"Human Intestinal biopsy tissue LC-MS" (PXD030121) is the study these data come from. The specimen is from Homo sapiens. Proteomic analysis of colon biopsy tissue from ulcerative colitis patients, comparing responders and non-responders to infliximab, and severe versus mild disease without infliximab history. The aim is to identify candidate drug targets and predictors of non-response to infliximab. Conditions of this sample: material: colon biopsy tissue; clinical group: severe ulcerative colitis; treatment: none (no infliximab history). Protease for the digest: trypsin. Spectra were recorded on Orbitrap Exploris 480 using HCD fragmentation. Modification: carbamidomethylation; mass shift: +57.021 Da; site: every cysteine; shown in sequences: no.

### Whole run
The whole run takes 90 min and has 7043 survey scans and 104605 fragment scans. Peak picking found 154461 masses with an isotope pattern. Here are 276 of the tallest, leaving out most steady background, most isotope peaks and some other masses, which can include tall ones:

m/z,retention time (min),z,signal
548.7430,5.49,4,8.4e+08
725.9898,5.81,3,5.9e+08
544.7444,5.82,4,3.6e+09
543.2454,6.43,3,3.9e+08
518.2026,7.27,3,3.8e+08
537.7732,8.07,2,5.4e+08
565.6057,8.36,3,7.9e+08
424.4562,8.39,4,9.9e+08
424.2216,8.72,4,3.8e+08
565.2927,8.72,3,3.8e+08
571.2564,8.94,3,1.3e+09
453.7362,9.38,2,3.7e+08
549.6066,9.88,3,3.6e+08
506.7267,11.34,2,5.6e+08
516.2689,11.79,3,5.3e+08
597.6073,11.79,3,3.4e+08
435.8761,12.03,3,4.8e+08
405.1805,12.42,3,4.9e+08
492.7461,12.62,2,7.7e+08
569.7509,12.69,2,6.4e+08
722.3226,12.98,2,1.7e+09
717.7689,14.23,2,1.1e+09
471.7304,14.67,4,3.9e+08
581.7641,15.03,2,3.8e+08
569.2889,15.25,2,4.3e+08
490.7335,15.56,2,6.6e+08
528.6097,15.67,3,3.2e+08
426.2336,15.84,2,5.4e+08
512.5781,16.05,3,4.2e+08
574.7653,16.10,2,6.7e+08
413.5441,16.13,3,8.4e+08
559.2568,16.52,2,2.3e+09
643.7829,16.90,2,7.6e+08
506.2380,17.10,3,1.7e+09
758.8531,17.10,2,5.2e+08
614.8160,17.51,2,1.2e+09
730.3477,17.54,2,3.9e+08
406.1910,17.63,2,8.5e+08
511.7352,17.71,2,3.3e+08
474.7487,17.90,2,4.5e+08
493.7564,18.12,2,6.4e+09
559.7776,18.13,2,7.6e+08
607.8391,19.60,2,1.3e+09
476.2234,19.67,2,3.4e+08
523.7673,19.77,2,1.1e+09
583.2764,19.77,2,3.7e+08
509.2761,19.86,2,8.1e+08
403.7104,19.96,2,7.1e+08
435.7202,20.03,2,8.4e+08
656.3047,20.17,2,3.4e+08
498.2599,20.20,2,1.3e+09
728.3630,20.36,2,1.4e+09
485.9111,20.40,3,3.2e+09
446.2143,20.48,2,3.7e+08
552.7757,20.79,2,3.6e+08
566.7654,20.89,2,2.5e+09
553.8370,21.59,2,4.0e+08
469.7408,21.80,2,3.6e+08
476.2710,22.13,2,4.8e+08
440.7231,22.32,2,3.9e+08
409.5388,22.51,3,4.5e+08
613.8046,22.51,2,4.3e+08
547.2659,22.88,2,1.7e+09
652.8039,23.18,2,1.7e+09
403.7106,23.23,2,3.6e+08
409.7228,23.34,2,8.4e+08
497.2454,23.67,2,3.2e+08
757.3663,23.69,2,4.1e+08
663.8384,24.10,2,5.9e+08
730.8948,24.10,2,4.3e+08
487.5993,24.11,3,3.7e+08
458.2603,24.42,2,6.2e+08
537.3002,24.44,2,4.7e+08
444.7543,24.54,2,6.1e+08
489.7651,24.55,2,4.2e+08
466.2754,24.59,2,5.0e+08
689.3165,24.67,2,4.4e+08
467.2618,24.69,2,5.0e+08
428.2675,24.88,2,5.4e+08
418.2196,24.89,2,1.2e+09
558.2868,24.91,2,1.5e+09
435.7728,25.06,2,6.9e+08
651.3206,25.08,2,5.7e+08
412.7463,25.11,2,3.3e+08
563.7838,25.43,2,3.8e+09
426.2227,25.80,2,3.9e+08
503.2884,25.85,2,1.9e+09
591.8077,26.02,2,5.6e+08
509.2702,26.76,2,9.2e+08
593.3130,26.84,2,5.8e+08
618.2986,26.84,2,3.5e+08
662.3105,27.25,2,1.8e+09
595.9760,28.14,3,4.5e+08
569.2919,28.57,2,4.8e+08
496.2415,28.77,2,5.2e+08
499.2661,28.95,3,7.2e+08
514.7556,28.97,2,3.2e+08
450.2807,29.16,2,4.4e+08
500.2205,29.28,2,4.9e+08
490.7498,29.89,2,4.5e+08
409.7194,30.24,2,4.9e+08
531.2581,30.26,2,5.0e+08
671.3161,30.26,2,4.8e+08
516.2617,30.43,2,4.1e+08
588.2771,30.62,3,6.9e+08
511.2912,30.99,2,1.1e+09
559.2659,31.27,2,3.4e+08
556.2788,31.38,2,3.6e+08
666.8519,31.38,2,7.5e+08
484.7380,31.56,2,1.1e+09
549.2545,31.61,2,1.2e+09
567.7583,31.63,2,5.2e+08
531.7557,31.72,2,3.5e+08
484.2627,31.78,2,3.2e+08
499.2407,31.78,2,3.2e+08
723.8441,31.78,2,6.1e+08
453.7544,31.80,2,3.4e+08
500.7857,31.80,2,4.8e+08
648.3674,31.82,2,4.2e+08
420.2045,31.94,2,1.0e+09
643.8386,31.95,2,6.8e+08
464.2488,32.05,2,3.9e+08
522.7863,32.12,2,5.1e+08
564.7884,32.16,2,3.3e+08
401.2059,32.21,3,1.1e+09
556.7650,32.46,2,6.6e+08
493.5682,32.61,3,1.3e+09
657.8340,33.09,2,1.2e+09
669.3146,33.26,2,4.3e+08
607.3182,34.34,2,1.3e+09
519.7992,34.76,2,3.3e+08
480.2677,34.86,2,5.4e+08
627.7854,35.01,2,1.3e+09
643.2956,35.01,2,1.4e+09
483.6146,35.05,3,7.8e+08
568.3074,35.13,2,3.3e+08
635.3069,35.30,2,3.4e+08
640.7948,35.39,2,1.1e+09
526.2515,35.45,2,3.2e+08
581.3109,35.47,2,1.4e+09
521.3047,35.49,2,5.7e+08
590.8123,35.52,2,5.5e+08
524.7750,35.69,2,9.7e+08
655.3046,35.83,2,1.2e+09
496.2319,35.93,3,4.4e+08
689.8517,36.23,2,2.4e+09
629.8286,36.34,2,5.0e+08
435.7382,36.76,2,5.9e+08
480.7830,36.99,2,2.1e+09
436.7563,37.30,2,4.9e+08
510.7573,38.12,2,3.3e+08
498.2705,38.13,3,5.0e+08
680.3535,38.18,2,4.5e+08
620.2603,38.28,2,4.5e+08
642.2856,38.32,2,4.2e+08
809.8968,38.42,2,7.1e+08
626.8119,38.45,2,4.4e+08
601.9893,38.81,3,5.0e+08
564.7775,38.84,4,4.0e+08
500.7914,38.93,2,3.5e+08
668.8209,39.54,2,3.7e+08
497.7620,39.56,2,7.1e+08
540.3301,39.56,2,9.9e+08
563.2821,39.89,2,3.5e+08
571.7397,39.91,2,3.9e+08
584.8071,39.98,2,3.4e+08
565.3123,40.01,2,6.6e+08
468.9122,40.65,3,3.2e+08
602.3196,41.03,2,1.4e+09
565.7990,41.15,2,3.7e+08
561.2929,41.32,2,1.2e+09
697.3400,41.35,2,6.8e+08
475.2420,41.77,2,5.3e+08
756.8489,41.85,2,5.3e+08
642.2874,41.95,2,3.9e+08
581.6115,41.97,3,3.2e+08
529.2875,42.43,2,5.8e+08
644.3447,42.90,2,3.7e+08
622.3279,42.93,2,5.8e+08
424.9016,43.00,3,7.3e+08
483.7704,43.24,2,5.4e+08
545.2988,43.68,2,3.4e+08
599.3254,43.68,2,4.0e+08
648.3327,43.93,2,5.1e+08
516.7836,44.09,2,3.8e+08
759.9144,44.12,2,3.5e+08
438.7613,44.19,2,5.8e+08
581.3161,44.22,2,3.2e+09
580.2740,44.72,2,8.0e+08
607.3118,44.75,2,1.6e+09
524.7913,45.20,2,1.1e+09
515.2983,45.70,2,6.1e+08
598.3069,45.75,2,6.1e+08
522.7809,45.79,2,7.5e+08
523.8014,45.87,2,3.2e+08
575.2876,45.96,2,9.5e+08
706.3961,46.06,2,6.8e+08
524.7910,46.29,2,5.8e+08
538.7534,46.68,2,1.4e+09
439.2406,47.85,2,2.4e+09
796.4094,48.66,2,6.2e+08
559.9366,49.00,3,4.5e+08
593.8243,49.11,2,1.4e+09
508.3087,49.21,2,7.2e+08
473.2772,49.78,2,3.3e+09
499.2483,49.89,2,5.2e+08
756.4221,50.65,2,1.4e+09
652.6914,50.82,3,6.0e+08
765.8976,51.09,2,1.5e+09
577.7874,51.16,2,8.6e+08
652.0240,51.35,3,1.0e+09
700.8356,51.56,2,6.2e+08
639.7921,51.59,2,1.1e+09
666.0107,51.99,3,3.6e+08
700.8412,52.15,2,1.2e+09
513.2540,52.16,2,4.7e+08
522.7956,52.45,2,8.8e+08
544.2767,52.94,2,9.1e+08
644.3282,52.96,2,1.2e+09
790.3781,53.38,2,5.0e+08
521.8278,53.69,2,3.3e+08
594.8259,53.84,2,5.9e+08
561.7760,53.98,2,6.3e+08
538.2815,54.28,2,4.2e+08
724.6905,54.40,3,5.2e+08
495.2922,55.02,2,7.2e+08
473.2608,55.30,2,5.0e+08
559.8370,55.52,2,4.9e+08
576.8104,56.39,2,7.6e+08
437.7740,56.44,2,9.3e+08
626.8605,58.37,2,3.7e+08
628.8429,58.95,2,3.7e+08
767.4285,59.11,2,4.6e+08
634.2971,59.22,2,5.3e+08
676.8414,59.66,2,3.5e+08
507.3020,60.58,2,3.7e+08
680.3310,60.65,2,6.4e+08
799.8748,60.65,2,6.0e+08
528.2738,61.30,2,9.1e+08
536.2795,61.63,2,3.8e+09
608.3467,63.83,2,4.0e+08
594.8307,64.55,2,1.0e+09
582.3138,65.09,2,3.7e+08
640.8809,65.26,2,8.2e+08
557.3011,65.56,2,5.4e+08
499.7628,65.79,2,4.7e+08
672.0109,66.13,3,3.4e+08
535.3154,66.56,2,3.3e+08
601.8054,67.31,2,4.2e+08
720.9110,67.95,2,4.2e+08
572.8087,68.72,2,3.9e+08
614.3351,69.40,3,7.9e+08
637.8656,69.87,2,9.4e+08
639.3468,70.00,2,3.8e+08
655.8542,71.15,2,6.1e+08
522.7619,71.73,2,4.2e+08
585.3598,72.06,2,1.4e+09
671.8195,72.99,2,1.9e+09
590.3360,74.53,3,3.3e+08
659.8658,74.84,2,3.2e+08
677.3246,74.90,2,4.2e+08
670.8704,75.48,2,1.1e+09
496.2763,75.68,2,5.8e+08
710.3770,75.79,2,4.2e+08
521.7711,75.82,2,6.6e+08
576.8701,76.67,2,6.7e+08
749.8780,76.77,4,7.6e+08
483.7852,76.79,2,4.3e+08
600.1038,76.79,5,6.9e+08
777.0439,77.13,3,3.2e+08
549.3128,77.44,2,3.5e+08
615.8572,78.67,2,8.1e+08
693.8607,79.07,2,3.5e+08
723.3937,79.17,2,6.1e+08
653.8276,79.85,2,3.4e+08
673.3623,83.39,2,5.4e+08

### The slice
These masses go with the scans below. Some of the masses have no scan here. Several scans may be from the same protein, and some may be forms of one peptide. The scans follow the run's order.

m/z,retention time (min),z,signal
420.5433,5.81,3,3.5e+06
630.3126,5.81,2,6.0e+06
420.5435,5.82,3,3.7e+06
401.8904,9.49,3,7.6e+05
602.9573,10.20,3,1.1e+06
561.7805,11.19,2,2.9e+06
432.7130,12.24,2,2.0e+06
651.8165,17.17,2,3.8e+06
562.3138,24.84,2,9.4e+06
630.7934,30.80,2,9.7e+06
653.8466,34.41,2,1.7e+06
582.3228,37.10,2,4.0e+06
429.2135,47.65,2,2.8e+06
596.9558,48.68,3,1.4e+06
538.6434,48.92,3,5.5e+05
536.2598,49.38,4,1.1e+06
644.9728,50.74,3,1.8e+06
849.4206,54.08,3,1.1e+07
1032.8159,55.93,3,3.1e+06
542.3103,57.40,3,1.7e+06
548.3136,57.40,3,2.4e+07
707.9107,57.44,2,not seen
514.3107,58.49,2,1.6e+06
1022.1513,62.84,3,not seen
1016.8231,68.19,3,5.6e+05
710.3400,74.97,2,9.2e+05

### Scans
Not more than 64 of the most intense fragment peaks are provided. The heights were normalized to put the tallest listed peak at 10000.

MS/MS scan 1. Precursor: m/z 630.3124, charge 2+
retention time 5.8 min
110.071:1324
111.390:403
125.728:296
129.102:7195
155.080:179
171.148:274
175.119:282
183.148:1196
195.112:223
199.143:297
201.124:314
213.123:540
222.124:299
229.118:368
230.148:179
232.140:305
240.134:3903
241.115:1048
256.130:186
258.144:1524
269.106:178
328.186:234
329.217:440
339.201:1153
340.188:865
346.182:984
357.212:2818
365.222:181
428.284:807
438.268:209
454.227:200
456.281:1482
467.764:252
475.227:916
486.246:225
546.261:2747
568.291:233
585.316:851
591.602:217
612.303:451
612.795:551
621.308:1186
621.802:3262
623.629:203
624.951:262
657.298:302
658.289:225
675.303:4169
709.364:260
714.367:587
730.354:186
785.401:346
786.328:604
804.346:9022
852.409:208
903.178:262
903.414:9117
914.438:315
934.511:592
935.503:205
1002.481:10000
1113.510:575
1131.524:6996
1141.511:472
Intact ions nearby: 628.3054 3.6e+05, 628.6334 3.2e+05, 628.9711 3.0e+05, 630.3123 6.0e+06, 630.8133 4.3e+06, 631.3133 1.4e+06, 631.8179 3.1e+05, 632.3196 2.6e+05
What each peak is:
int. VV-28: 171.15
y(1): 175.12
int. VV: 199.14
int. EV-28: 201.12
int. EV: 229.12
a(2): 230.15
y(2): 232.14
b(2)-18: 240.13
b(2)-17: 241.12
b(2): 258.14
int. EVV: 328.19
a(3): 329.22
b(3)-18: 339.20
b(3)-17: 340.19
y(3): 346.18
b(3): 357.21
a(4): 428.28
b(4)-18: 438.27
b(4): 456.28
y(4): 475.23
y(5): 546.26
b(5)-17: 568.29
prec-18^2+: 621.31
prec-17^2+: 621.80
y(6)-18: 657.30
y(6): 675.30
b(6): 714.37
b(7): 785.40
y(7)-18: 786.33
y(7): 804.35
y(8): 903.41
b(8): 914.44
y(9): 1002.48
y(10)-18: 1113.51
y(10): 1131.52
Ranked matches: {"KEVVEEAENGR": "99%"}
Source protein: Prothymosin alpha (PTMA, P06454)

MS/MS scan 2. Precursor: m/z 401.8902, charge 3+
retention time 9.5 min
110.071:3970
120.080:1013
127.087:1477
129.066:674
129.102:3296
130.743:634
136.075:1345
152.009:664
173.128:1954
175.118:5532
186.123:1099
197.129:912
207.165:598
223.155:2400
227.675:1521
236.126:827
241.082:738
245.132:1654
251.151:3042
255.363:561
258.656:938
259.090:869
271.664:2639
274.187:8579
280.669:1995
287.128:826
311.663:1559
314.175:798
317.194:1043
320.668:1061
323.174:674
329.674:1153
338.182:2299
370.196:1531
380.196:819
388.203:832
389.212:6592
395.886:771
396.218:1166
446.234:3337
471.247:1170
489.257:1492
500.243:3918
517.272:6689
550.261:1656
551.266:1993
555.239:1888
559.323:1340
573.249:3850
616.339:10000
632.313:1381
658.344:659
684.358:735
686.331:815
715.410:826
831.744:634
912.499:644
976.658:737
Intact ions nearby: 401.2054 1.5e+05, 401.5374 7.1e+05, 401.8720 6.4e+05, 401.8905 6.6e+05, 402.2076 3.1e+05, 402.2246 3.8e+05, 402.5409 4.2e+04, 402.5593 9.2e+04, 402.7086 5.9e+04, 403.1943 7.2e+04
What each peak is:
imm(H): 110.07
y(1): 175.12
a(2): 223.16
b(4)-18^2+: 236.13
b(4)^2+: 245.13
b(2): 251.15
b(6)-18^2+: 314.18
b(6)^2+: 323.17
int. HTV: 338.18
b(3)-18: 370.20
b(3): 388.20
prec-18^3+: 395.89
prec-17^3+: 396.22
b(4)-18: 471.25
b(4): 489.26
y(5): 559.32
y(6): 616.34
b(7)-18: 684.36
y(7): 715.41
Ranked matches: {"HLHTVGGVVER": "99%"}
Source protein: RELT-like protein 1 (RELL1, Q8IUW5)

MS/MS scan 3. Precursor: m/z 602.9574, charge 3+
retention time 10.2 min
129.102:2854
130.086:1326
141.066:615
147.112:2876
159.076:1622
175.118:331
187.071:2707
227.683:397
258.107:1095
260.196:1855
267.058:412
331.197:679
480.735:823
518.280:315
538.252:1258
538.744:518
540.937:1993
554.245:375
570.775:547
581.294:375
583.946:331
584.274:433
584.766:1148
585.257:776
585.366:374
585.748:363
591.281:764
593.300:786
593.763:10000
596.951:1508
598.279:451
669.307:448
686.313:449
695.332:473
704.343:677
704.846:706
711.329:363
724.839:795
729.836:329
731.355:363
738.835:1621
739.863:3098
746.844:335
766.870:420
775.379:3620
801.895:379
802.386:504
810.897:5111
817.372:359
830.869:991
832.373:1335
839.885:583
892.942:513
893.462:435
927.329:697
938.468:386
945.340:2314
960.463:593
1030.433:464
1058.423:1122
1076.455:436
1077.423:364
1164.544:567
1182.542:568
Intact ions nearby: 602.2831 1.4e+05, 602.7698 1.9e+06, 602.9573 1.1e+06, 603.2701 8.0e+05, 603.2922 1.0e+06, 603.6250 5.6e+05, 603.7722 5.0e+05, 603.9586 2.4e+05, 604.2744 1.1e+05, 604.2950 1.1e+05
What each peak is:
y(1)-18: 129.10
y(1)-17: 130.09
y(1): 147.11
a(2): 159.08
b(2): 187.07
b(3): 258.11
y(3): 331.20
y(17)^3+: 540.94
y(18)^3+: 583.95
prec-18^3+: 596.95
b(15)-18^2+: 686.31
y(14)^2+: 704.34
y(14)^2+ isotope: 704.85
b(16)-18^2+: 729.84
y(15)-17^2+: 731.36
b(16)^2+: 738.84
y(15)^2+: 739.86
y(16)-17^2+: 766.87
y(16)^2+: 775.38
y(17)-18^2+: 801.90
y(17)-17^2+: 802.39
y(17)^2+: 810.90
Ranked matches: {"GEAAAERPGEAAVASSPSK + a sodium ion in place of a proton (+21.982 Da) (site open)": "40%", "other": "60%"}
Source protein: Myristoylated alanine-rich C-kinase substrate (MARCKS, P29966), if the peptide is right

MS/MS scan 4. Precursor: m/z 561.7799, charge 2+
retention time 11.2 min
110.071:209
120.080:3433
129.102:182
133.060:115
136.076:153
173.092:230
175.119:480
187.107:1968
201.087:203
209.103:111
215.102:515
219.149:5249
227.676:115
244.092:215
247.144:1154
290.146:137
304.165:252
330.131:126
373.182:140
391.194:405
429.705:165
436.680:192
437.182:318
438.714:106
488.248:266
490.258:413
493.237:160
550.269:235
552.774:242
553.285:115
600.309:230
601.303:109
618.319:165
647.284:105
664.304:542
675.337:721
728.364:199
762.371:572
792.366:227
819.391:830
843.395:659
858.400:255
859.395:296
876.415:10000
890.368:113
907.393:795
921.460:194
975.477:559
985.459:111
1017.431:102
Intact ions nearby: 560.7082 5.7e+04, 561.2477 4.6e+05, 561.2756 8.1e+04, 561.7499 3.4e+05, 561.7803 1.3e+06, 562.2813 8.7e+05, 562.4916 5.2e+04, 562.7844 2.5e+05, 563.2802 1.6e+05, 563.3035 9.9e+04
What each peak is:
imm(F): 120.08
y(1): 175.12
int. VS: 187.11
a(2): 219.15
b(2): 247.14
b(3): 304.17
y(3)-18: 373.18
y(3): 391.19
y(9)-18^2+: 429.71
y(9)^2+: 438.71
y(10)^2+: 488.25
y(4): 490.26
prec-18^2+: 552.77
y(5)-18: 600.31
y(5)-17: 601.30
y(5): 618.32
y(6): 675.34
y(7): 762.37
b(9): 819.39
y(9)-18: 858.40
y(9)-17: 859.40
y(9): 876.42
y(10): 975.48
Ranked matches: {"FVGGSGQVSER": "99%"}
Source protein: Amine oxidase [flavin-containing] A (MAOA, P21397) (or a close relative)
Probable second peptide in the scan: DVDQNLM[+15.9949]DR/2 at m/z 561.25, with b(2) 215.10, y(2) 290.15, b(3) 330.13, y(3) 437.18, y(5) 664.30, y(6) 792.37, y(7) 907.39

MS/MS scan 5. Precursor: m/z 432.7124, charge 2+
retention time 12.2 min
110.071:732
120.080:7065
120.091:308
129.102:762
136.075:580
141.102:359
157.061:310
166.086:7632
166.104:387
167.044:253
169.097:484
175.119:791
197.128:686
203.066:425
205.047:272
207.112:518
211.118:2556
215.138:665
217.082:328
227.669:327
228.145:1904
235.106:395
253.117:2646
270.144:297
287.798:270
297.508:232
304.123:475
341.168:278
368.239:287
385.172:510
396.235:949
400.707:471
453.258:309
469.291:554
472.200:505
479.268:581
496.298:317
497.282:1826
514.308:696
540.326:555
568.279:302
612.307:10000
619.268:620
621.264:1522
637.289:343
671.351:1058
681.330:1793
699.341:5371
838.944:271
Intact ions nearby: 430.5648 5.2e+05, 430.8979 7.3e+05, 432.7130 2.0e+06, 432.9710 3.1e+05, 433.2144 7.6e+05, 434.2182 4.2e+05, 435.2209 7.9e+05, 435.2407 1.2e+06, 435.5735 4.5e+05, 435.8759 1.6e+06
What each peak is:
imm(F): 120.08
int. PA-28: 141.10
y(1): 166.09
int. PA: 169.10
int. DS: 203.07
b(2)-17: 211.12
int. TD: 217.08
b(2): 228.15
y(2)-18: 235.11
y(2): 253.12
int. PAT: 270.14
b(7)-18^2+: 341.17
a(4): 368.24
int. PATD: 385.17
b(4): 396.24
int. PATDS: 472.20
b(5)-18: 479.27
b(5): 497.28
b(6): 612.31
y(6)-18: 619.27
b(7)-18: 681.33
b(7): 699.34
Ranked matches: {"ARPATDSF": "99%"}
Source protein: Eukaryotic translation initiation factor 4B (EIF4B, P23588)

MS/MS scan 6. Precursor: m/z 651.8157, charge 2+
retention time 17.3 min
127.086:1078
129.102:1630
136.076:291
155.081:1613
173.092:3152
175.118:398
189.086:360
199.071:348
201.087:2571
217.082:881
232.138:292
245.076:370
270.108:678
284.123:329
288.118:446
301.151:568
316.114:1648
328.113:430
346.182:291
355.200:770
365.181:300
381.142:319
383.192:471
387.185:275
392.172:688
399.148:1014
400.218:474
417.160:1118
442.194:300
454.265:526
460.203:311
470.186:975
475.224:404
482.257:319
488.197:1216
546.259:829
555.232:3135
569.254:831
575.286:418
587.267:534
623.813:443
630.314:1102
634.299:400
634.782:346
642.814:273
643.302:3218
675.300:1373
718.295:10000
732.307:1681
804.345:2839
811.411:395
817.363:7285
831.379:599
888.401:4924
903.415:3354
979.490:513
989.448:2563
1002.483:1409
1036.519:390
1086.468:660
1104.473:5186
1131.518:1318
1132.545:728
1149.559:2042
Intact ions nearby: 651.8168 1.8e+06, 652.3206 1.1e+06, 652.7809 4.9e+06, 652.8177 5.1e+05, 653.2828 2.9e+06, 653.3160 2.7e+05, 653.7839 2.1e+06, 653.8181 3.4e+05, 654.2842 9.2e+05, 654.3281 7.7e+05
Against scan 1, this peptide measures about 43.01 Da heavier. Shared peaks include scan 1's y(3), y(4), y(5), y(6), y(7), y(8), y(9) and y(10). Moved by the same mass: scan 1's b(2) to 301.15, b(3) to 400.22.
What each peak is:
y(1): 175.12
y(2): 232.14
b(2)-17: 284.12
b(2): 301.15
y(3): 346.18
b(3)-17: 383.19
b(3): 400.22
y(4): 475.22
b(4)-17: 482.26
y(5): 546.26
prec-18^2+: 642.81
prec-17^2+: 643.30
y(6): 675.30
y(7): 804.35
y(8): 903.42
y(9): 1002.48
y(10): 1131.52
Ranked matches: {"K[+43.0058]EVVEEAENGR": "50%", "[+43.0058]-KEVVEEAENGR": "40%"}
Source protein: Prothymosin alpha (PTMA, P06454)

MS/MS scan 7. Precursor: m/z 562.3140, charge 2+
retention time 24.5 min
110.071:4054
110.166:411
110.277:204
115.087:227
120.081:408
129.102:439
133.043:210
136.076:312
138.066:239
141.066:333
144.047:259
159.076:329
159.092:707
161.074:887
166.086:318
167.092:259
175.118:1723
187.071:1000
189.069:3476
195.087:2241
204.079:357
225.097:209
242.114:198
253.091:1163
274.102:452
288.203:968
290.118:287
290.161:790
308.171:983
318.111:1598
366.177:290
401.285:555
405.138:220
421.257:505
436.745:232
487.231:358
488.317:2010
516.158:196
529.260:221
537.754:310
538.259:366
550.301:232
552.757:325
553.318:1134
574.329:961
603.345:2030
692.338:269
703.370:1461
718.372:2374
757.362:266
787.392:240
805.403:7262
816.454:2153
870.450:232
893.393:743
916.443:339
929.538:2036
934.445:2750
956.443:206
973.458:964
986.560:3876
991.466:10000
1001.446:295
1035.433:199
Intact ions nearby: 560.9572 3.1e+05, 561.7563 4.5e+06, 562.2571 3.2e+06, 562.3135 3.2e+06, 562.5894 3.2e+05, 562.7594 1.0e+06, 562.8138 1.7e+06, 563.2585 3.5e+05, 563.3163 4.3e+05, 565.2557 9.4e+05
What each peak is:
imm(H): 110.07
a(2): 167.09
y(1): 175.12
b(2): 195.09
b(3)-18: 290.16
b(3): 308.17
b(4): 421.26
b(5): 550.30
y(6): 574.33
y(7): 703.37
y(8): 816.45
y(9): 929.54
y(10): 986.56
Ranked matches: {"HGLLESAVAAR": "99%"}
Source protein: Spectrin alpha chain, erythrocytic 1 (SPTA1, P02549)
Probable second peptide in the scan: MGESDDSILR/2 at m/z 561.76, with b(2) 189.07, y(2) 288.20, b(3) 318.11, y(3) 401.29, y(4) 488.32, y(5) 603.35, y(6) 718.37, y(7) 805.40, y(8) 934.45, y(9) 991.47

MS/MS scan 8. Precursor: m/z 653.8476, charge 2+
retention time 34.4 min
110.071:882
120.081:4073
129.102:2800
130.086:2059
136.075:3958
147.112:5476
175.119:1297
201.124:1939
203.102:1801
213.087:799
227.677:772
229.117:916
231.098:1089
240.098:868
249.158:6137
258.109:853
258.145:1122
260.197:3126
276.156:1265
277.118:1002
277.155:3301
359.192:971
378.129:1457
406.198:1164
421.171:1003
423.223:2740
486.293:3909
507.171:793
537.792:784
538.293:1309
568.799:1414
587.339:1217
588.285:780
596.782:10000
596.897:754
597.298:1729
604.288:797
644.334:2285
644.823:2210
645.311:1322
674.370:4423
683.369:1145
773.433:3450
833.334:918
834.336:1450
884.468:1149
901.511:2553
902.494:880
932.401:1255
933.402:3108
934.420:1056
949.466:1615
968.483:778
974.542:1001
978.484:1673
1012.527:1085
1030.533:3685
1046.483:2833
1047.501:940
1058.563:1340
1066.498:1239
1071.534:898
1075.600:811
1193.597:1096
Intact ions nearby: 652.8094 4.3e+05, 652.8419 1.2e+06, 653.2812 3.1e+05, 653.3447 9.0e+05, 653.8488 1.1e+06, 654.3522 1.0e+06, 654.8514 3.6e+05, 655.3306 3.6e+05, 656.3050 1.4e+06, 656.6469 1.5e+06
What each peak is:
y(1)-18: 129.10
y(1)-17: 130.09
imm(Y): 136.08
y(1): 147.11
int. EQ-18: 240.10
a(2): 249.16
int. EQ: 258.11
y(2): 260.20
b(2): 277.16
b(3): 406.20
int. YEQ: 421.17
y(4): 486.29
y(5): 587.34
y(10)^2+: 597.30
y(6): 674.37
y(7): 773.43
y(8)-17: 884.47
y(8): 901.51
y(9)-18: 1012.53
y(9): 1030.53
b(9): 1047.50
y(10): 1193.60
Ranked matches: {"LYEQVSTPEIK": "99%"}
Source protein: Signaling lymphocytic activation molecule (SLAMF1, Q13291)

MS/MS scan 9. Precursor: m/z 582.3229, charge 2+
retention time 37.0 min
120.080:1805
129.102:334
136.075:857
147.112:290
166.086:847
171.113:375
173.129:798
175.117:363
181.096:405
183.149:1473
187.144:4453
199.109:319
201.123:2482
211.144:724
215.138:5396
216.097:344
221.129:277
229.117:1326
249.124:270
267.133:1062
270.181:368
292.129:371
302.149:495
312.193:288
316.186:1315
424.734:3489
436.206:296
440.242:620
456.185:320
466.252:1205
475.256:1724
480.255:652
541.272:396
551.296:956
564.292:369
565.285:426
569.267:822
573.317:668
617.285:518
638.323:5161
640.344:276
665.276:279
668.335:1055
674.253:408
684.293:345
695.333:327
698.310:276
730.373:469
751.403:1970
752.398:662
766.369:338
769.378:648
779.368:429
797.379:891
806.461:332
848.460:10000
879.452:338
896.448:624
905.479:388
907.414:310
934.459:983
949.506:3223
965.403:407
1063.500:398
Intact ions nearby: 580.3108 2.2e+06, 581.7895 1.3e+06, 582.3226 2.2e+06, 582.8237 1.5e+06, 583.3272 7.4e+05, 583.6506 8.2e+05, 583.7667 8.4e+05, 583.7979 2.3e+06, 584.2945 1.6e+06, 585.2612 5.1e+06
What each peak is:
imm(Y): 136.08
int. TP-28: 171.11
int. IS-28: 173.13
y(1): 175.12
int. TP-18: 181.10
int. PI-28: 183.15
a(2): 187.14
int. TP: 199.11
int. IS: 201.12
int. PI: 211.14
b(2): 215.14
int. LTP: 312.19
b(3): 316.19
y(8)^2+: 424.73
y(9)-18^2+: 466.25
y(9)^2+: 475.26
y(4): 480.26
y(5): 551.30
prec-18^2+: 573.32
y(6): 638.32
y(7): 751.40
y(8): 848.46
y(9): 949.51
Ranked matches: {"TLTPISAAYAR": "99%"}
Source protein: Bifunctional purine biosynthesis protein ATIC (ATIC, P31939)

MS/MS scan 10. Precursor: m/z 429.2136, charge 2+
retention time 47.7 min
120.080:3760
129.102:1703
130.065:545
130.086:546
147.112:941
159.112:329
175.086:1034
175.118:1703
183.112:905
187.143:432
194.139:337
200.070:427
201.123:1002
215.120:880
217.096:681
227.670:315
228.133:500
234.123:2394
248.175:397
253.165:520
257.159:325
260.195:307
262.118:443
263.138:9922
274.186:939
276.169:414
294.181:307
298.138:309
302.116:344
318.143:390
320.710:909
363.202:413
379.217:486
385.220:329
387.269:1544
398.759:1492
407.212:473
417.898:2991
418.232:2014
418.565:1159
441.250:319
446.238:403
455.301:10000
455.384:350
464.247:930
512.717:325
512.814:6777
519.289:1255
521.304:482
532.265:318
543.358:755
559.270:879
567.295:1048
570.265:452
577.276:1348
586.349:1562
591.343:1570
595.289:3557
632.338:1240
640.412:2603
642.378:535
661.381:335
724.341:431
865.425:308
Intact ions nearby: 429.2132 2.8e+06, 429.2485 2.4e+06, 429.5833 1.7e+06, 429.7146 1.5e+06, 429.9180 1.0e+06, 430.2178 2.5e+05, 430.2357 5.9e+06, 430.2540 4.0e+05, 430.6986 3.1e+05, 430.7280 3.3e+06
What each peak is:
imm(F): 120.08
a(2): 248.18
y(2): 263.14
b(2): 276.17
b(3): 363.20
b(4)-18: 446.24
b(4): 464.25
a(5): 567.30
b(5)-18: 577.28
b(5): 595.29
Ranked matches: {"KFSTMPF": "85%", "other": "15%"}
Source protein: Collagen alpha-1(IV) chain (COL4A1, P02462)

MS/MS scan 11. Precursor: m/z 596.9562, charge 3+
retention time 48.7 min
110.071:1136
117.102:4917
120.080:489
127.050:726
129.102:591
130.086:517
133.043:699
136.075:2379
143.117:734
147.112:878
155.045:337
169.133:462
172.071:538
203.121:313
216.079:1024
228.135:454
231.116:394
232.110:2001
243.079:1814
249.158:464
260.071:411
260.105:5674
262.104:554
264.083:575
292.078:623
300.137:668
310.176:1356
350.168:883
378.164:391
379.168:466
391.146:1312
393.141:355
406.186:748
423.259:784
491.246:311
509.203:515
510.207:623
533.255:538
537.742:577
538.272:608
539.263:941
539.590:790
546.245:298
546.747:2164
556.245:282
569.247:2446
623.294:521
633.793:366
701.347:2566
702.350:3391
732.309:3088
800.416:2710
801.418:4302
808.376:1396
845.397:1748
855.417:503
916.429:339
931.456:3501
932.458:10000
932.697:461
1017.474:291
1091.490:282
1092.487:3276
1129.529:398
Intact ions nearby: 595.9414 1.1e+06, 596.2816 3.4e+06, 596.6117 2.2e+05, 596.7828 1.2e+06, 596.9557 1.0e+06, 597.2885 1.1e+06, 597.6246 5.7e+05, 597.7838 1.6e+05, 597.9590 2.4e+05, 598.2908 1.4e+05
What each peak is:
y(1)-18: 129.10
y(1)-17: 130.09
imm(Y): 136.08
y(1): 147.11
a(2): 232.11
b(2)-17: 243.08
b(2): 260.11
y(2): 310.18
y(3): 423.26
y(8)^2+: 491.25
y(11)^2+: 701.35
b(6): 808.38
Ranked matches: {"MQQKYEASREDIYK": "90%"}
Source protein: Myomegalin (PDE4DIP, Q5VU43)

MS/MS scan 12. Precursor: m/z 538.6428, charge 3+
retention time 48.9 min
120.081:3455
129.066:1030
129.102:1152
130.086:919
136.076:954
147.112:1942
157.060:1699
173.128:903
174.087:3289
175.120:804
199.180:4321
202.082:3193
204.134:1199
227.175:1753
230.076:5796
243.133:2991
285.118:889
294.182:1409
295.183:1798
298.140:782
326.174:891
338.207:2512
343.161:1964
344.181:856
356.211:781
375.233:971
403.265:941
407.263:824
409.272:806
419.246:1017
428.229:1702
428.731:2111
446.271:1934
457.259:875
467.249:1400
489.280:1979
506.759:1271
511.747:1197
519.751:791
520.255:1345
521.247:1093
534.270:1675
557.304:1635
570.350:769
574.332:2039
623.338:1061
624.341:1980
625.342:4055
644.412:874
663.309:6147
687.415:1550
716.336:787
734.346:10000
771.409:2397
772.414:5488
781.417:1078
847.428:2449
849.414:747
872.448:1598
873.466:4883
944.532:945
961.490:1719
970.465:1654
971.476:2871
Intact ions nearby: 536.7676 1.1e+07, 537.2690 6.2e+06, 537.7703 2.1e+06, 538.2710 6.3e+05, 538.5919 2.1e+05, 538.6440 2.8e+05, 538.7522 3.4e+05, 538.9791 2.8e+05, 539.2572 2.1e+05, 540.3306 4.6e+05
What each peak is:
y(1)-18: 129.10
y(1)-17: 130.09
y(1): 147.11
a(2): 199.18
y(2): 204.13
b(2): 227.18
b(3)-18: 338.21
b(3): 356.21
y(3): 375.23
y(4): 446.27
b(4): 457.26
y(5)-17: 557.30
b(5): 570.35
y(5): 574.33
y(6): 687.42
Ranked matches: {"IIETLTQQLQAK[+43.0058]GK": "90%"}
Source protein: Prefoldin subunit 2 (PFDN2, Q9UHV9)

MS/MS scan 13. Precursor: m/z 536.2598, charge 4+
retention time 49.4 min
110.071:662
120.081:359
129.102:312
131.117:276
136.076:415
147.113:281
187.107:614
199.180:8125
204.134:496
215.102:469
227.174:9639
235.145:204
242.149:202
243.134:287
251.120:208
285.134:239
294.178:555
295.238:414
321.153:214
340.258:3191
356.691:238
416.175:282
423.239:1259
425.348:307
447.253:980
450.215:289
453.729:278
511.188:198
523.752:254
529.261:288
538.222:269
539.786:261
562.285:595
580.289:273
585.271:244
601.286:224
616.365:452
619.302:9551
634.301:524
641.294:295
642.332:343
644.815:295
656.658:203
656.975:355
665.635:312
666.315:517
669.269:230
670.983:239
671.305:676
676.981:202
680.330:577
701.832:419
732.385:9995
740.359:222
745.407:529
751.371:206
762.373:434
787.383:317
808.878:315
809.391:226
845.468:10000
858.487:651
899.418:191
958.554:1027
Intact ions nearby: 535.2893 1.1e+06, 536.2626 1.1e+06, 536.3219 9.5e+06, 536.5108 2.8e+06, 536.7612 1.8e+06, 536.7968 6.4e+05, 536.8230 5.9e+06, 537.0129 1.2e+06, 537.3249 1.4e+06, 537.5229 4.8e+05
What each peak is:
imm(H): 110.07
imm(F): 120.08
b(2): 242.15
b(5)^2+: 321.15
y(6)^2+: 450.22
y(7)^2+: 523.75
y(8)^2+: 580.29
y(14)^3+: 585.27
y(4): 634.30
b(5): 641.29
y(10)^2+: 666.32
y(16)^3+: 676.98
y(11)^2+: 701.83
b(6): 740.36
y(12)^2+: 751.37
y(5): 762.37
y(13)^2+: 808.88
y(6): 899.42
Ranked matches: {"LQFHDVAGDIFHQQCK[+43.0058]R": "40%", "other": "60%"}
Source protein: Glucose-6-phosphate 1-dehydrogenase (G6PD, P11413), if the peptide is right

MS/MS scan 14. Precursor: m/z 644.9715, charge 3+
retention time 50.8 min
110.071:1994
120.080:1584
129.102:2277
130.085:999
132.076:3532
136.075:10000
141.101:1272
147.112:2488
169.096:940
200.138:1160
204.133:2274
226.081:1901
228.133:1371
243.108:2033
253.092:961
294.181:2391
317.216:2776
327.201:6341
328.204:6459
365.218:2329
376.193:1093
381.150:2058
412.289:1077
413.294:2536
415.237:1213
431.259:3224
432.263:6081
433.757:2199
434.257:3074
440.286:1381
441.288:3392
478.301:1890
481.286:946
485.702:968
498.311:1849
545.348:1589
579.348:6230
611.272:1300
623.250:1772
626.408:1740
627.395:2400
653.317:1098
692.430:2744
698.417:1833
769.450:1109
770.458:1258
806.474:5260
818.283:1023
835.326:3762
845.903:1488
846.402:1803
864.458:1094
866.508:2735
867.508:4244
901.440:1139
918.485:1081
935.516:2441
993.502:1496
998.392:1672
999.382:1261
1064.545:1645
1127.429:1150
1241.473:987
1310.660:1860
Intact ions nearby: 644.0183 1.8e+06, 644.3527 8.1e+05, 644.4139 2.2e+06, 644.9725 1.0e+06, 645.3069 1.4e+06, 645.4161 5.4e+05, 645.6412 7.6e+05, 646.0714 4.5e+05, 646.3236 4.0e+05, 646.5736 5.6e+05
What each peak is:
imm(H): 110.07
imm(F): 120.08
y(1)-18: 129.10
y(1)-17: 130.09
imm(Y): 136.08
y(1): 147.11
int. NI-28: 200.14
b(2)-17: 226.08
int. NI: 228.13
b(2): 243.11
int. HD: 253.09
y(2): 294.18
y(3): 365.22
int. GAHD: 381.15
y(4): 478.30
y(5): 579.35
b(6): 623.25
y(6): 692.43
y(7): 806.47
b(8): 835.33
y(15)^2+: 845.90
y(15)^2+ isotope: 846.40
y(8)-17: 918.49
y(8): 935.52
b(9): 998.39
b(10): 1127.43
b(11): 1241.47
y(11): 1310.66
Ranked matches: {"NQGAHDPDYENITLAFK": "99%"}
Source protein: Mast cell-expressed membrane protein 1 (MCEMP1, Q8IX19)
Probable second peptide in the scan: LTHVDSPLEAPAGPLGQVK/3 at m/z 643.68, with y(4) 431.26, y(7) 698.42, y(8) 769.45, y(9) 866.51

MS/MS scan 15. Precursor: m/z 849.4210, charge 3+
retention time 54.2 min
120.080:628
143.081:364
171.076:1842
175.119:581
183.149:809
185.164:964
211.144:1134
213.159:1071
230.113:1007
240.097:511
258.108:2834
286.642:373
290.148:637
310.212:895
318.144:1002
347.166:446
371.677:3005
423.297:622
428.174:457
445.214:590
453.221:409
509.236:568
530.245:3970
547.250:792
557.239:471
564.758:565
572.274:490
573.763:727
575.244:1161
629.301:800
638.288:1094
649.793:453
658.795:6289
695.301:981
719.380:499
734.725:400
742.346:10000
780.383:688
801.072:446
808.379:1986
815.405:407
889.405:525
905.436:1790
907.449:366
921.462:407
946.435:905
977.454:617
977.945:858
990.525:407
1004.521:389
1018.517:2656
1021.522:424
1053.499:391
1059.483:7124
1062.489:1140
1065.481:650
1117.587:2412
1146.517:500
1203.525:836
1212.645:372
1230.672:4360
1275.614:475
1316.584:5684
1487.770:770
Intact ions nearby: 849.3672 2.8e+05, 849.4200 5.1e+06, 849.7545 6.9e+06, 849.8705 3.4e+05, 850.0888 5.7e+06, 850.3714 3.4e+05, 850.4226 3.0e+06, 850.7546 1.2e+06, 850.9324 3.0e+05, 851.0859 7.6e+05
What each peak is:
imm(F): 120.08
int. P[+15.9949]G-28: 143.08
int. P[+15.9949]G: 171.08
y(1): 175.12
int. PL-28: 183.15
a(2): 185.16
int. PL: 211.14
b(2): 213.16
int. GAE-18: 240.10
int. GAE: 258.11
y(5)^2+: 286.64
y(2): 290.15
b(3): 310.21
int. P[+15.9949]GF: 318.14
y(3): 347.17
y(7)^2+: 371.68
b(4): 423.30
int. P[+15.9949]GAEG: 428.17
y(8)^2+: 445.21
int. P[+15.9949]GPP[+15.9949]GA: 509.24
y(10)^2+: 530.25
y(11)-18^2+: 564.76
y(5): 572.27
y(11)^2+: 573.76
int. P[+15.9949]GSP[+15.9949]GF: 575.24
y(6): 629.30
y(13)-18^2+: 649.79
y(13)^2+: 658.80
y(7): 742.35
y(9): 946.44
y(20)^2+: 977.45
y(10): 1059.48
y(22)^2+: 1062.49
b(12): 1117.59
y(11): 1146.52
b(13): 1230.67
y(13): 1316.58
b(16): 1487.77
Ranked matches: {"IVPLP[+15.9949]GPP[+15.9949]GAEGLP[+15.9949]GSP[+15.9949]GFP[+15.9949]GPQGDR": "70%", "other": "30%"}
Source protein: Collagen alpha-1(IV) chain (COL4A1, P02462), if the peptide is right

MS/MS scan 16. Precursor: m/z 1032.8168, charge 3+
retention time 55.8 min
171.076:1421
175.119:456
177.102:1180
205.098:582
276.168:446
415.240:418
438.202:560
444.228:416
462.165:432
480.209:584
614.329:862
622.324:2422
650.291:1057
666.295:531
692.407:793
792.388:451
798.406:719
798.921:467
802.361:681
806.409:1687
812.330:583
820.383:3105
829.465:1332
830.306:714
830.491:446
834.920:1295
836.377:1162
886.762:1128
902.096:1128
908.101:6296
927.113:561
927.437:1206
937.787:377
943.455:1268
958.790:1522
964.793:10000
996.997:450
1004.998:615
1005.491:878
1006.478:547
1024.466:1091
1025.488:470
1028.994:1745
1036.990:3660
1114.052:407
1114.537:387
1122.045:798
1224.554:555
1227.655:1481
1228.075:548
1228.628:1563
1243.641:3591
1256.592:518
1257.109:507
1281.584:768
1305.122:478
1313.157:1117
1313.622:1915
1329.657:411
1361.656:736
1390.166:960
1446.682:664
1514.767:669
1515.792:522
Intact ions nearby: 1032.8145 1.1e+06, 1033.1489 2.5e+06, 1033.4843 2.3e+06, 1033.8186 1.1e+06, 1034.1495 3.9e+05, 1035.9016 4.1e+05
What each peak is:
y(1): 175.12
a(2): 177.10
b(2): 205.10
y(2): 276.17
y(7)^2+: 415.24
int. P[+15.9949]GPP[+15.9949]G: 438.20
int. P[+15.9949]GSM[+15.9949]G: 462.17
int. PP[+15.9949]GPD: 480.21
y(11)^2+: 622.32
y(6): 692.41
y(15)^2+: 806.41
y(7): 829.47
y(16)^2+: 834.92
y(18)-17^2+: 943.46
y(29)^3+: 964.79
b(11)-18: 1006.48
b(11): 1024.47
y(20)^2+: 1036.99
y(22)^2+: 1122.05
y(24)^2+: 1228.08
y(11): 1243.64
y(25)^2+: 1256.59
b(14): 1281.58
y(27)^2+: 1361.66
y(28)^2+: 1390.17
y(29)^2+: 1446.68
y(14): 1514.77
Ranked matches: {"GFP[+15.9949]GPP[+15.9949]GPDGLP[+15.9949]GSM[+15.9949]GPP[+15.9949]GTP[+15.9949]SVDHGFLVTR": "50%", "GFP[+15.9949]GP[+15.9949]PGPDGLP[+15.9949]GSM[+15.9949]GPP[+15.9949]GTP[+15.9949]SVDHGFLVTR": "20%", "other": "30%"}
Source protein: Collagen alpha-1(IV) chain (COL4A1, P02462), if the peptide is right

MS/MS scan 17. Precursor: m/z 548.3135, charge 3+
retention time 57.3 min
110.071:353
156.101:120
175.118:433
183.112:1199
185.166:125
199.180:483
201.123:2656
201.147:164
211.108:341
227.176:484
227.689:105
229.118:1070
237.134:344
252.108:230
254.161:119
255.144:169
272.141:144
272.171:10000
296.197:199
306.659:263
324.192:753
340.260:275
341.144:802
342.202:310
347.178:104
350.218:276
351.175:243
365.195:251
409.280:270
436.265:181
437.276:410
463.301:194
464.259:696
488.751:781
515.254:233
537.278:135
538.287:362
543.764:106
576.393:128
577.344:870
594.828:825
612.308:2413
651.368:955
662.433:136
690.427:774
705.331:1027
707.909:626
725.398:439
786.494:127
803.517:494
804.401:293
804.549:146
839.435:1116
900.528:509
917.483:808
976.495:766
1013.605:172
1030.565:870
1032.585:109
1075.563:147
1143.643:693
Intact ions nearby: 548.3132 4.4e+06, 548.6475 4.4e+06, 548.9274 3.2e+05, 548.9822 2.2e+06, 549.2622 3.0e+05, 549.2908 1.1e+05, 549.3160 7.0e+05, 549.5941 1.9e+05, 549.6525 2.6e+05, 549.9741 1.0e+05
What each peak is:
imm(H): 110.07
y(1): 175.12
int. LL-28: 199.18
a(2): 201.12
b(2)-18: 211.11
int. LL: 227.18
b(2): 229.12
int. VH: 237.13
int. HN: 252.11
y(2)-18: 254.16
y(2)-17: 255.14
y(2): 272.17
y(5)^2+: 306.66
b(3)-18: 324.19
int. LLL: 340.26
int. PQD: 341.14
b(3): 342.20
int. LVH: 350.22
int. VHN: 351.18
int. HNL: 365.20
b(4)-18: 437.28
int. LLVH: 463.30
int. LVHN: 464.26
y(8)^2+: 488.75
y(4): 515.25
y(9)^2+: 538.29
y(10)^2+: 594.83
y(5): 612.31
y(11)^2+: 651.37
y(12)^2+: 707.91
y(6): 725.40
y(7): 839.44
b(8)-18: 900.53
y(8): 976.50
b(9)-18: 1013.61
y(9): 1075.56
Ranked matches: {"EVLLLVHNLPQDPR": "99%"}
Source protein: Cell adhesion molecule CEACAM8 (CEACAM8, P31997)

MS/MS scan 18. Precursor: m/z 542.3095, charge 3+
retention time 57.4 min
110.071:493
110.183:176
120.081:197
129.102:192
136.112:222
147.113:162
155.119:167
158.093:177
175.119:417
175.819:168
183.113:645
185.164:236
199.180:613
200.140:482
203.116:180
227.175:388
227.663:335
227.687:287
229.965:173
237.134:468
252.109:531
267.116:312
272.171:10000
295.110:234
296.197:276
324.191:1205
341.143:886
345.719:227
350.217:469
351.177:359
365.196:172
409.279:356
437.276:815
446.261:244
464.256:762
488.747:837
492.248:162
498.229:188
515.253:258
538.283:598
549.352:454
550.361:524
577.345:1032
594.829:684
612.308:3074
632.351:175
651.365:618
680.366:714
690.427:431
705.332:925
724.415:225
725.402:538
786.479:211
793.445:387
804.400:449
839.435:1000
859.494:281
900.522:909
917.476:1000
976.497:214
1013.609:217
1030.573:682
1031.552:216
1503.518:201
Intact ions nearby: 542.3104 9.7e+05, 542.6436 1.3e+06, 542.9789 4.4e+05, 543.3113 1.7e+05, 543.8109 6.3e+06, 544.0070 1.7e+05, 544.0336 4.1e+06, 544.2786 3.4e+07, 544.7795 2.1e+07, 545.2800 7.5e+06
Against scan 17, this peptide measures about 18.01 Da lighter. The peaks in common include that scan's y(5), y(6), y(7), y(8), y(8)^2+, y(9)^2+, y(10)^2+ and y(11)^2+. Shifted by that mass: that scan's b(3) to 324.19.
What each peak is:
imm(H): 110.07
y(1)-17: 158.09
y(1): 175.12
a(2): 183.11
int. LL-28: 199.18
int. LL: 227.18
int. VH: 237.13
int. HN: 252.11
y(2): 272.17
a(3): 296.20
b(3): 324.19
int. PQD: 341.14
int. LVH: 350.22
int. VHN: 351.18
a(4): 409.28
b(4): 437.28
y(8)^2+: 488.75
y(4)-17: 498.23
y(4): 515.25
y(9)^2+: 538.28
b(5): 550.36
y(10)^2+: 594.83
y(5): 612.31
y(11)^2+: 651.37
y(6): 725.40
b(7): 786.48
y(7): 839.44
b(8): 900.52
y(8): 976.50
b(9): 1013.61
Ranked matches: {"[-18.0106]-EVLLLVHNLPQDPR": "75%", "other": "25%"}
Source protein: Cell adhesion molecule CEACAM8 (CEACAM8, P31997), if the peptide is right

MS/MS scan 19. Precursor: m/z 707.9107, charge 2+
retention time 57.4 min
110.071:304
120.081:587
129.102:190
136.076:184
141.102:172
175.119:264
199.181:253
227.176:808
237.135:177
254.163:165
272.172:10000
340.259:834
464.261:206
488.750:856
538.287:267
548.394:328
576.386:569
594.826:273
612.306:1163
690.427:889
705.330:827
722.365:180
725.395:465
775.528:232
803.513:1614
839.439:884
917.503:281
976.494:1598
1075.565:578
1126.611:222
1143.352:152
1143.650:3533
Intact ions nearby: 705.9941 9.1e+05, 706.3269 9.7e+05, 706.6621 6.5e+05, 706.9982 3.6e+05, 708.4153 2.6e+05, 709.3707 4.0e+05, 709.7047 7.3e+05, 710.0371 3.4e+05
Against scan 17, this peptide measures about 228.11 Da lighter. Shared peaks include scan 17's y(5), y(6), y(7), y(8), y(8)^2+, y(9), y(9)^2+ and y(10)^2+.
What each peak is:
imm(H): 110.07
y(1): 175.12
a(2): 199.18
b(2): 227.18
int. VH: 237.14
y(2)-18: 254.16
y(2): 272.17
b(3): 340.26
int. LVHN: 464.26
y(8)^2+: 488.75
y(9)^2+: 538.29
a(5): 548.39
b(5): 576.39
y(10)^2+: 594.83
y(5): 612.31
b(6): 690.43
y(6): 725.40
b(7): 803.51
y(7): 839.44
y(8): 976.49
y(9): 1075.57
b(10)-17: 1126.61
b(10): 1143.65
Ranked matches: {"LLLVHNLPQDPR": "99%"}
Source protein: Cell adhesion molecule CEACAM8 (CEACAM8, P31997)

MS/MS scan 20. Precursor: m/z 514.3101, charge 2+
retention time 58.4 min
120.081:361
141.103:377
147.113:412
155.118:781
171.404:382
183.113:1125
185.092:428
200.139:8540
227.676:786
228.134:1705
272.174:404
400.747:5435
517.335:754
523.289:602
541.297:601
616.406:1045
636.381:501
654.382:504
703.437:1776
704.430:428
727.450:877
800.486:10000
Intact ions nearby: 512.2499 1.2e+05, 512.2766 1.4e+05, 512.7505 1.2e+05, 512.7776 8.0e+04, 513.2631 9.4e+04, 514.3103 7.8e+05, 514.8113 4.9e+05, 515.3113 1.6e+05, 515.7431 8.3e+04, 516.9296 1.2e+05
What each peak is:
y(1): 147.11
int. PS: 185.09
a(2): 200.14
b(2): 228.13
y(8)^2+: 400.75
y(5): 517.34
int. PSVSGL: 541.30
y(6): 616.41
y(7): 703.44
y(8): 800.49
Ranked matches: {"NLPSVSGLLK": "90%"}
Source protein: Amine oxidase [flavin-containing] A (MAOA, P21397)

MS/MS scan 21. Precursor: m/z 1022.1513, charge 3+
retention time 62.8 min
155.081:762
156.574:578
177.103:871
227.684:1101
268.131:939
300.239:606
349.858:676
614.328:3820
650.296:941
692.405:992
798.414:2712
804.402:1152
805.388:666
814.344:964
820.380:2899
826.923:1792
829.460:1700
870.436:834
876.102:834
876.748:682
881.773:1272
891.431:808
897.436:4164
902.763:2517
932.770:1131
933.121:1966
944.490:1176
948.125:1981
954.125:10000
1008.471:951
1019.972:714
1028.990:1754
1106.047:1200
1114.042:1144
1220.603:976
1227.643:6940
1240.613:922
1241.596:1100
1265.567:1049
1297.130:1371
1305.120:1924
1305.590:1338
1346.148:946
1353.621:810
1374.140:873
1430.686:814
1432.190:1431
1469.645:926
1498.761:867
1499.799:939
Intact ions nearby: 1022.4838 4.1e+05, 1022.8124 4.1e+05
What each peak is:
a(2): 177.10
int. GPP[+15.9949]: 268.13
y(11)^2+: 614.33
y(6): 692.41
y(15)^2+: 798.41
y(16)^2+: 826.92
y(7): 829.46
y(17)-18^2+: 891.43
y(8): 944.49
y(29)^3+: 954.13
b(11): 1008.47
y(20)-18^2+: 1019.97
y(20)^2+: 1028.99
y(22)^2+: 1114.04
y(11): 1227.64
b(14): 1265.57
y(26)^2+: 1305.12
y(27)^2+: 1353.62
y(29)^2+: 1430.69
b(16): 1469.65
y(14): 1498.76
Ranked matches: {"GFPGPP[+15.9949]GPDGLP[+15.9949]GSM[+15.9949]GPP[+15.9949]GTPSVDHGFLVTR": "20%", "GFP[+15.9949]GPPGPDGLP[+15.9949]GSM[+15.9949]GPP[+15.9949]GTPSVDHGFLVTR": "10%", "other": "70%"}
Source protein: Collagen alpha-1(IV) chain (COL4A1, P02462), if the peptide is right

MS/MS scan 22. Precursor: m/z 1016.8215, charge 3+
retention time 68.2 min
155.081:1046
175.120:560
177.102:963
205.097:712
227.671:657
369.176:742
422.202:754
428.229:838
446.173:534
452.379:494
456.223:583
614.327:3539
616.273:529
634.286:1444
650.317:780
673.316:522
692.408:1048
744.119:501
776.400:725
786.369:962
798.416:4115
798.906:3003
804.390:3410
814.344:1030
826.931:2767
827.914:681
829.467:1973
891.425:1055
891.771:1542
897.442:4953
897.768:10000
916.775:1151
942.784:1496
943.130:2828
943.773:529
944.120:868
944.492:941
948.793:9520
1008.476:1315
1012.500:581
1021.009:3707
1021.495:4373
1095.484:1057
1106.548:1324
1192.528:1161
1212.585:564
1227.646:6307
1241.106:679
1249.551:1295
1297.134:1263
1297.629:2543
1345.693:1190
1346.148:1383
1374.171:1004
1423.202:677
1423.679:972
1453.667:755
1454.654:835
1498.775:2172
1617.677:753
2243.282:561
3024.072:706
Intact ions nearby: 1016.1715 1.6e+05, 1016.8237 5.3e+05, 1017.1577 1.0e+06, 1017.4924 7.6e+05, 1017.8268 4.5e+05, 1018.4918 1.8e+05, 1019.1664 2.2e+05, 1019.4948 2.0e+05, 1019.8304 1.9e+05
What each peak is:
y(1): 175.12
a(2): 177.10
b(2): 205.10
int. PP[+15.9949]GT: 369.18
int. PGPP[+15.9949]G: 422.20
a(5): 428.23
int. P[+15.9949]GSMG: 446.17
b(5): 456.22
y(11)^2+: 614.33
y(6): 692.41
y(15)^2+: 798.42
y(16)^2+: 826.93
y(7): 829.47
y(8): 944.49
y(29)^3+: 948.79
b(11): 1008.48
y(20)-17^2+: 1012.50
y(20)^2+: 1021.01
y(11): 1227.65
y(26)^2+: 1297.13
y(26)^2+ isotope: 1297.63
y(28)^2+: 1374.17
b(16): 1453.67
y(14): 1498.78
Ranked matches: {"GFPGPP[+15.9949]GPDGLP[+15.9949]GSMGPP[+15.9949]GTPSVDHGFLVTR": "35%", "other": "65%"}
Source protein: Collagen alpha-1(IV) chain (COL4A1, P02462), if the peptide is right

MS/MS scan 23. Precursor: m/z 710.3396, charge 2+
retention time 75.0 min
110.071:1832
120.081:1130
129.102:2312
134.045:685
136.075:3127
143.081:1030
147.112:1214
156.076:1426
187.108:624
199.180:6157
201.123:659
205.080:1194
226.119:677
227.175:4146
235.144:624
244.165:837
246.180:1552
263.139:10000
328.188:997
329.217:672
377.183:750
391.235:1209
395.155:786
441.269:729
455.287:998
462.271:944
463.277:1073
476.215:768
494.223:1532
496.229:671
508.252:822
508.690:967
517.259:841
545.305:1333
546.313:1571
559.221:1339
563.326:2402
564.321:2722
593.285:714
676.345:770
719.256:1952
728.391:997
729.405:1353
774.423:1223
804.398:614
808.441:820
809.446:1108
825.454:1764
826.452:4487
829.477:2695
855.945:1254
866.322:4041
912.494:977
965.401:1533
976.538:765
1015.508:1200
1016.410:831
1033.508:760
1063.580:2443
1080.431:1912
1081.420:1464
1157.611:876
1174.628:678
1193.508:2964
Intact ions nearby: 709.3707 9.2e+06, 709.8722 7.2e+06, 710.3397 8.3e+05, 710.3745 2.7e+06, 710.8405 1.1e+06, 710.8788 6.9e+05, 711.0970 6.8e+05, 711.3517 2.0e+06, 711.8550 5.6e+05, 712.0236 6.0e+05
What each peak is:
imm(H): 110.07
imm(F): 120.08
y(1): 156.08
a(2): 199.18
b(2): 227.18
int. LDV: 328.19
int. ILDV: 441.27
b(4): 455.29
y(5): 559.22
y(6): 719.26
y(7): 866.32
y(8): 965.40
y(9): 1080.43
y(10): 1193.51
Ranked matches: {"LILDVFCGSQMH": "99%"}
Source protein: Glucose-6-phosphate 1-dehydrogenase (G6PD, P11413)

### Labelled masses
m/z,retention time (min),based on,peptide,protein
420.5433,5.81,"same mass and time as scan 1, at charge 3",KEVVEEAENGR,PTMA
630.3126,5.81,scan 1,KEVVEEAENGR,PTMA
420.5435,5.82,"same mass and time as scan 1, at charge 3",KEVVEEAENGR,PTMA
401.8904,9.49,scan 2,HLHTVGGVVER,RELL1
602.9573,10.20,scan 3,GEAAAERPGEAAVASSPSK with a sodium ion in place of a proton (+21.982 Da); the site is not settled (only a guess),"MARCKS, if the peptide is right"
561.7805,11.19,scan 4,FVGGSGQVSER,MAOA (or a close relative)
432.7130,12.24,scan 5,ARPATDSF,EIF4B
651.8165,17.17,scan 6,K[+43.0058]EVVEEAENGR (site uncertain),PTMA
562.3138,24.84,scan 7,HGLLESAVAAR,SPTA1
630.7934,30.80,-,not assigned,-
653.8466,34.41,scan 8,LYEQVSTPEIK,SLAMF1
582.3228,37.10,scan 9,TLTPISAAYAR,ATIC
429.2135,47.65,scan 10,KFSTMPF,COL4A1
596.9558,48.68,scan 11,MQQKYEASREDIYK,PDE4DIP
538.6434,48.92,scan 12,IIETLTQQLQAK[+43.0058]GK,PFDN2
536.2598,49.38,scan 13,LQFHDVAGDIFHQQCK[+43.0058]R (only a guess),"G6PD, if the peptide is right"
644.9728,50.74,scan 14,NQGAHDPDYENITLAFK,MCEMP1
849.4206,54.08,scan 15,IVPLP[+15.9949]GPP[+15.9949]GAEGLP[+15.9949]GSP[+15.9949]GFP[+15.9949]GPQGDR (uncertain),"COL4A1, if the peptide is right"
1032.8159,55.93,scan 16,GFP[+15.9949]GPP[+15.9949]GPDGLP[+15.9949]GSM[+15.9949]GPP[+15.9949]GTP[+15.9949]SVDHGFLVTR (uncertain),"COL4A1, if the peptide is right"
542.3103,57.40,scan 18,[-18.0106]-EVLLLVHNLPQDPR (uncertain),"CEACAM8, if the peptide is right"
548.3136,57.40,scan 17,EVLLLVHNLPQDPR,CEACAM8
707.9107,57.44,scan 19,LLLVHNLPQDPR,CEACAM8
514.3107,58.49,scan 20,NLPSVSGLLK,MAOA
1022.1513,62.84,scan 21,GFPGPP[+15.9949]GPDGLP[+15.9949]GSM[+15.9949]GPP[+15.9949]GTPSVDHGFLVTR (only a guess),"COL4A1, if the peptide is right"
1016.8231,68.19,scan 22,GFPGPP[+15.9949]GPDGLP[+15.9949]GSMGPP[+15.9949]GTPSVDHGFLVTR (only a guess),"COL4A1, if the peptide is right"
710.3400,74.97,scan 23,LILDVFCGSQMH,G6PD

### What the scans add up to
- Scans 4 and 20: 2 peptides of Amine oxidase [flavin-containing] A (MAOA, P21397). These scans cover residues 219-229 and 494-503 of its 527 residues. 1 of the peptides could also come from a close relative.
- Scans 17 and 19: 2 peptides of Cell adhesion molecule CEACAM8 (CEACAM8, P31997). These scans cover residues 50-63 of its 349 residues. Scan 18 may belong here too.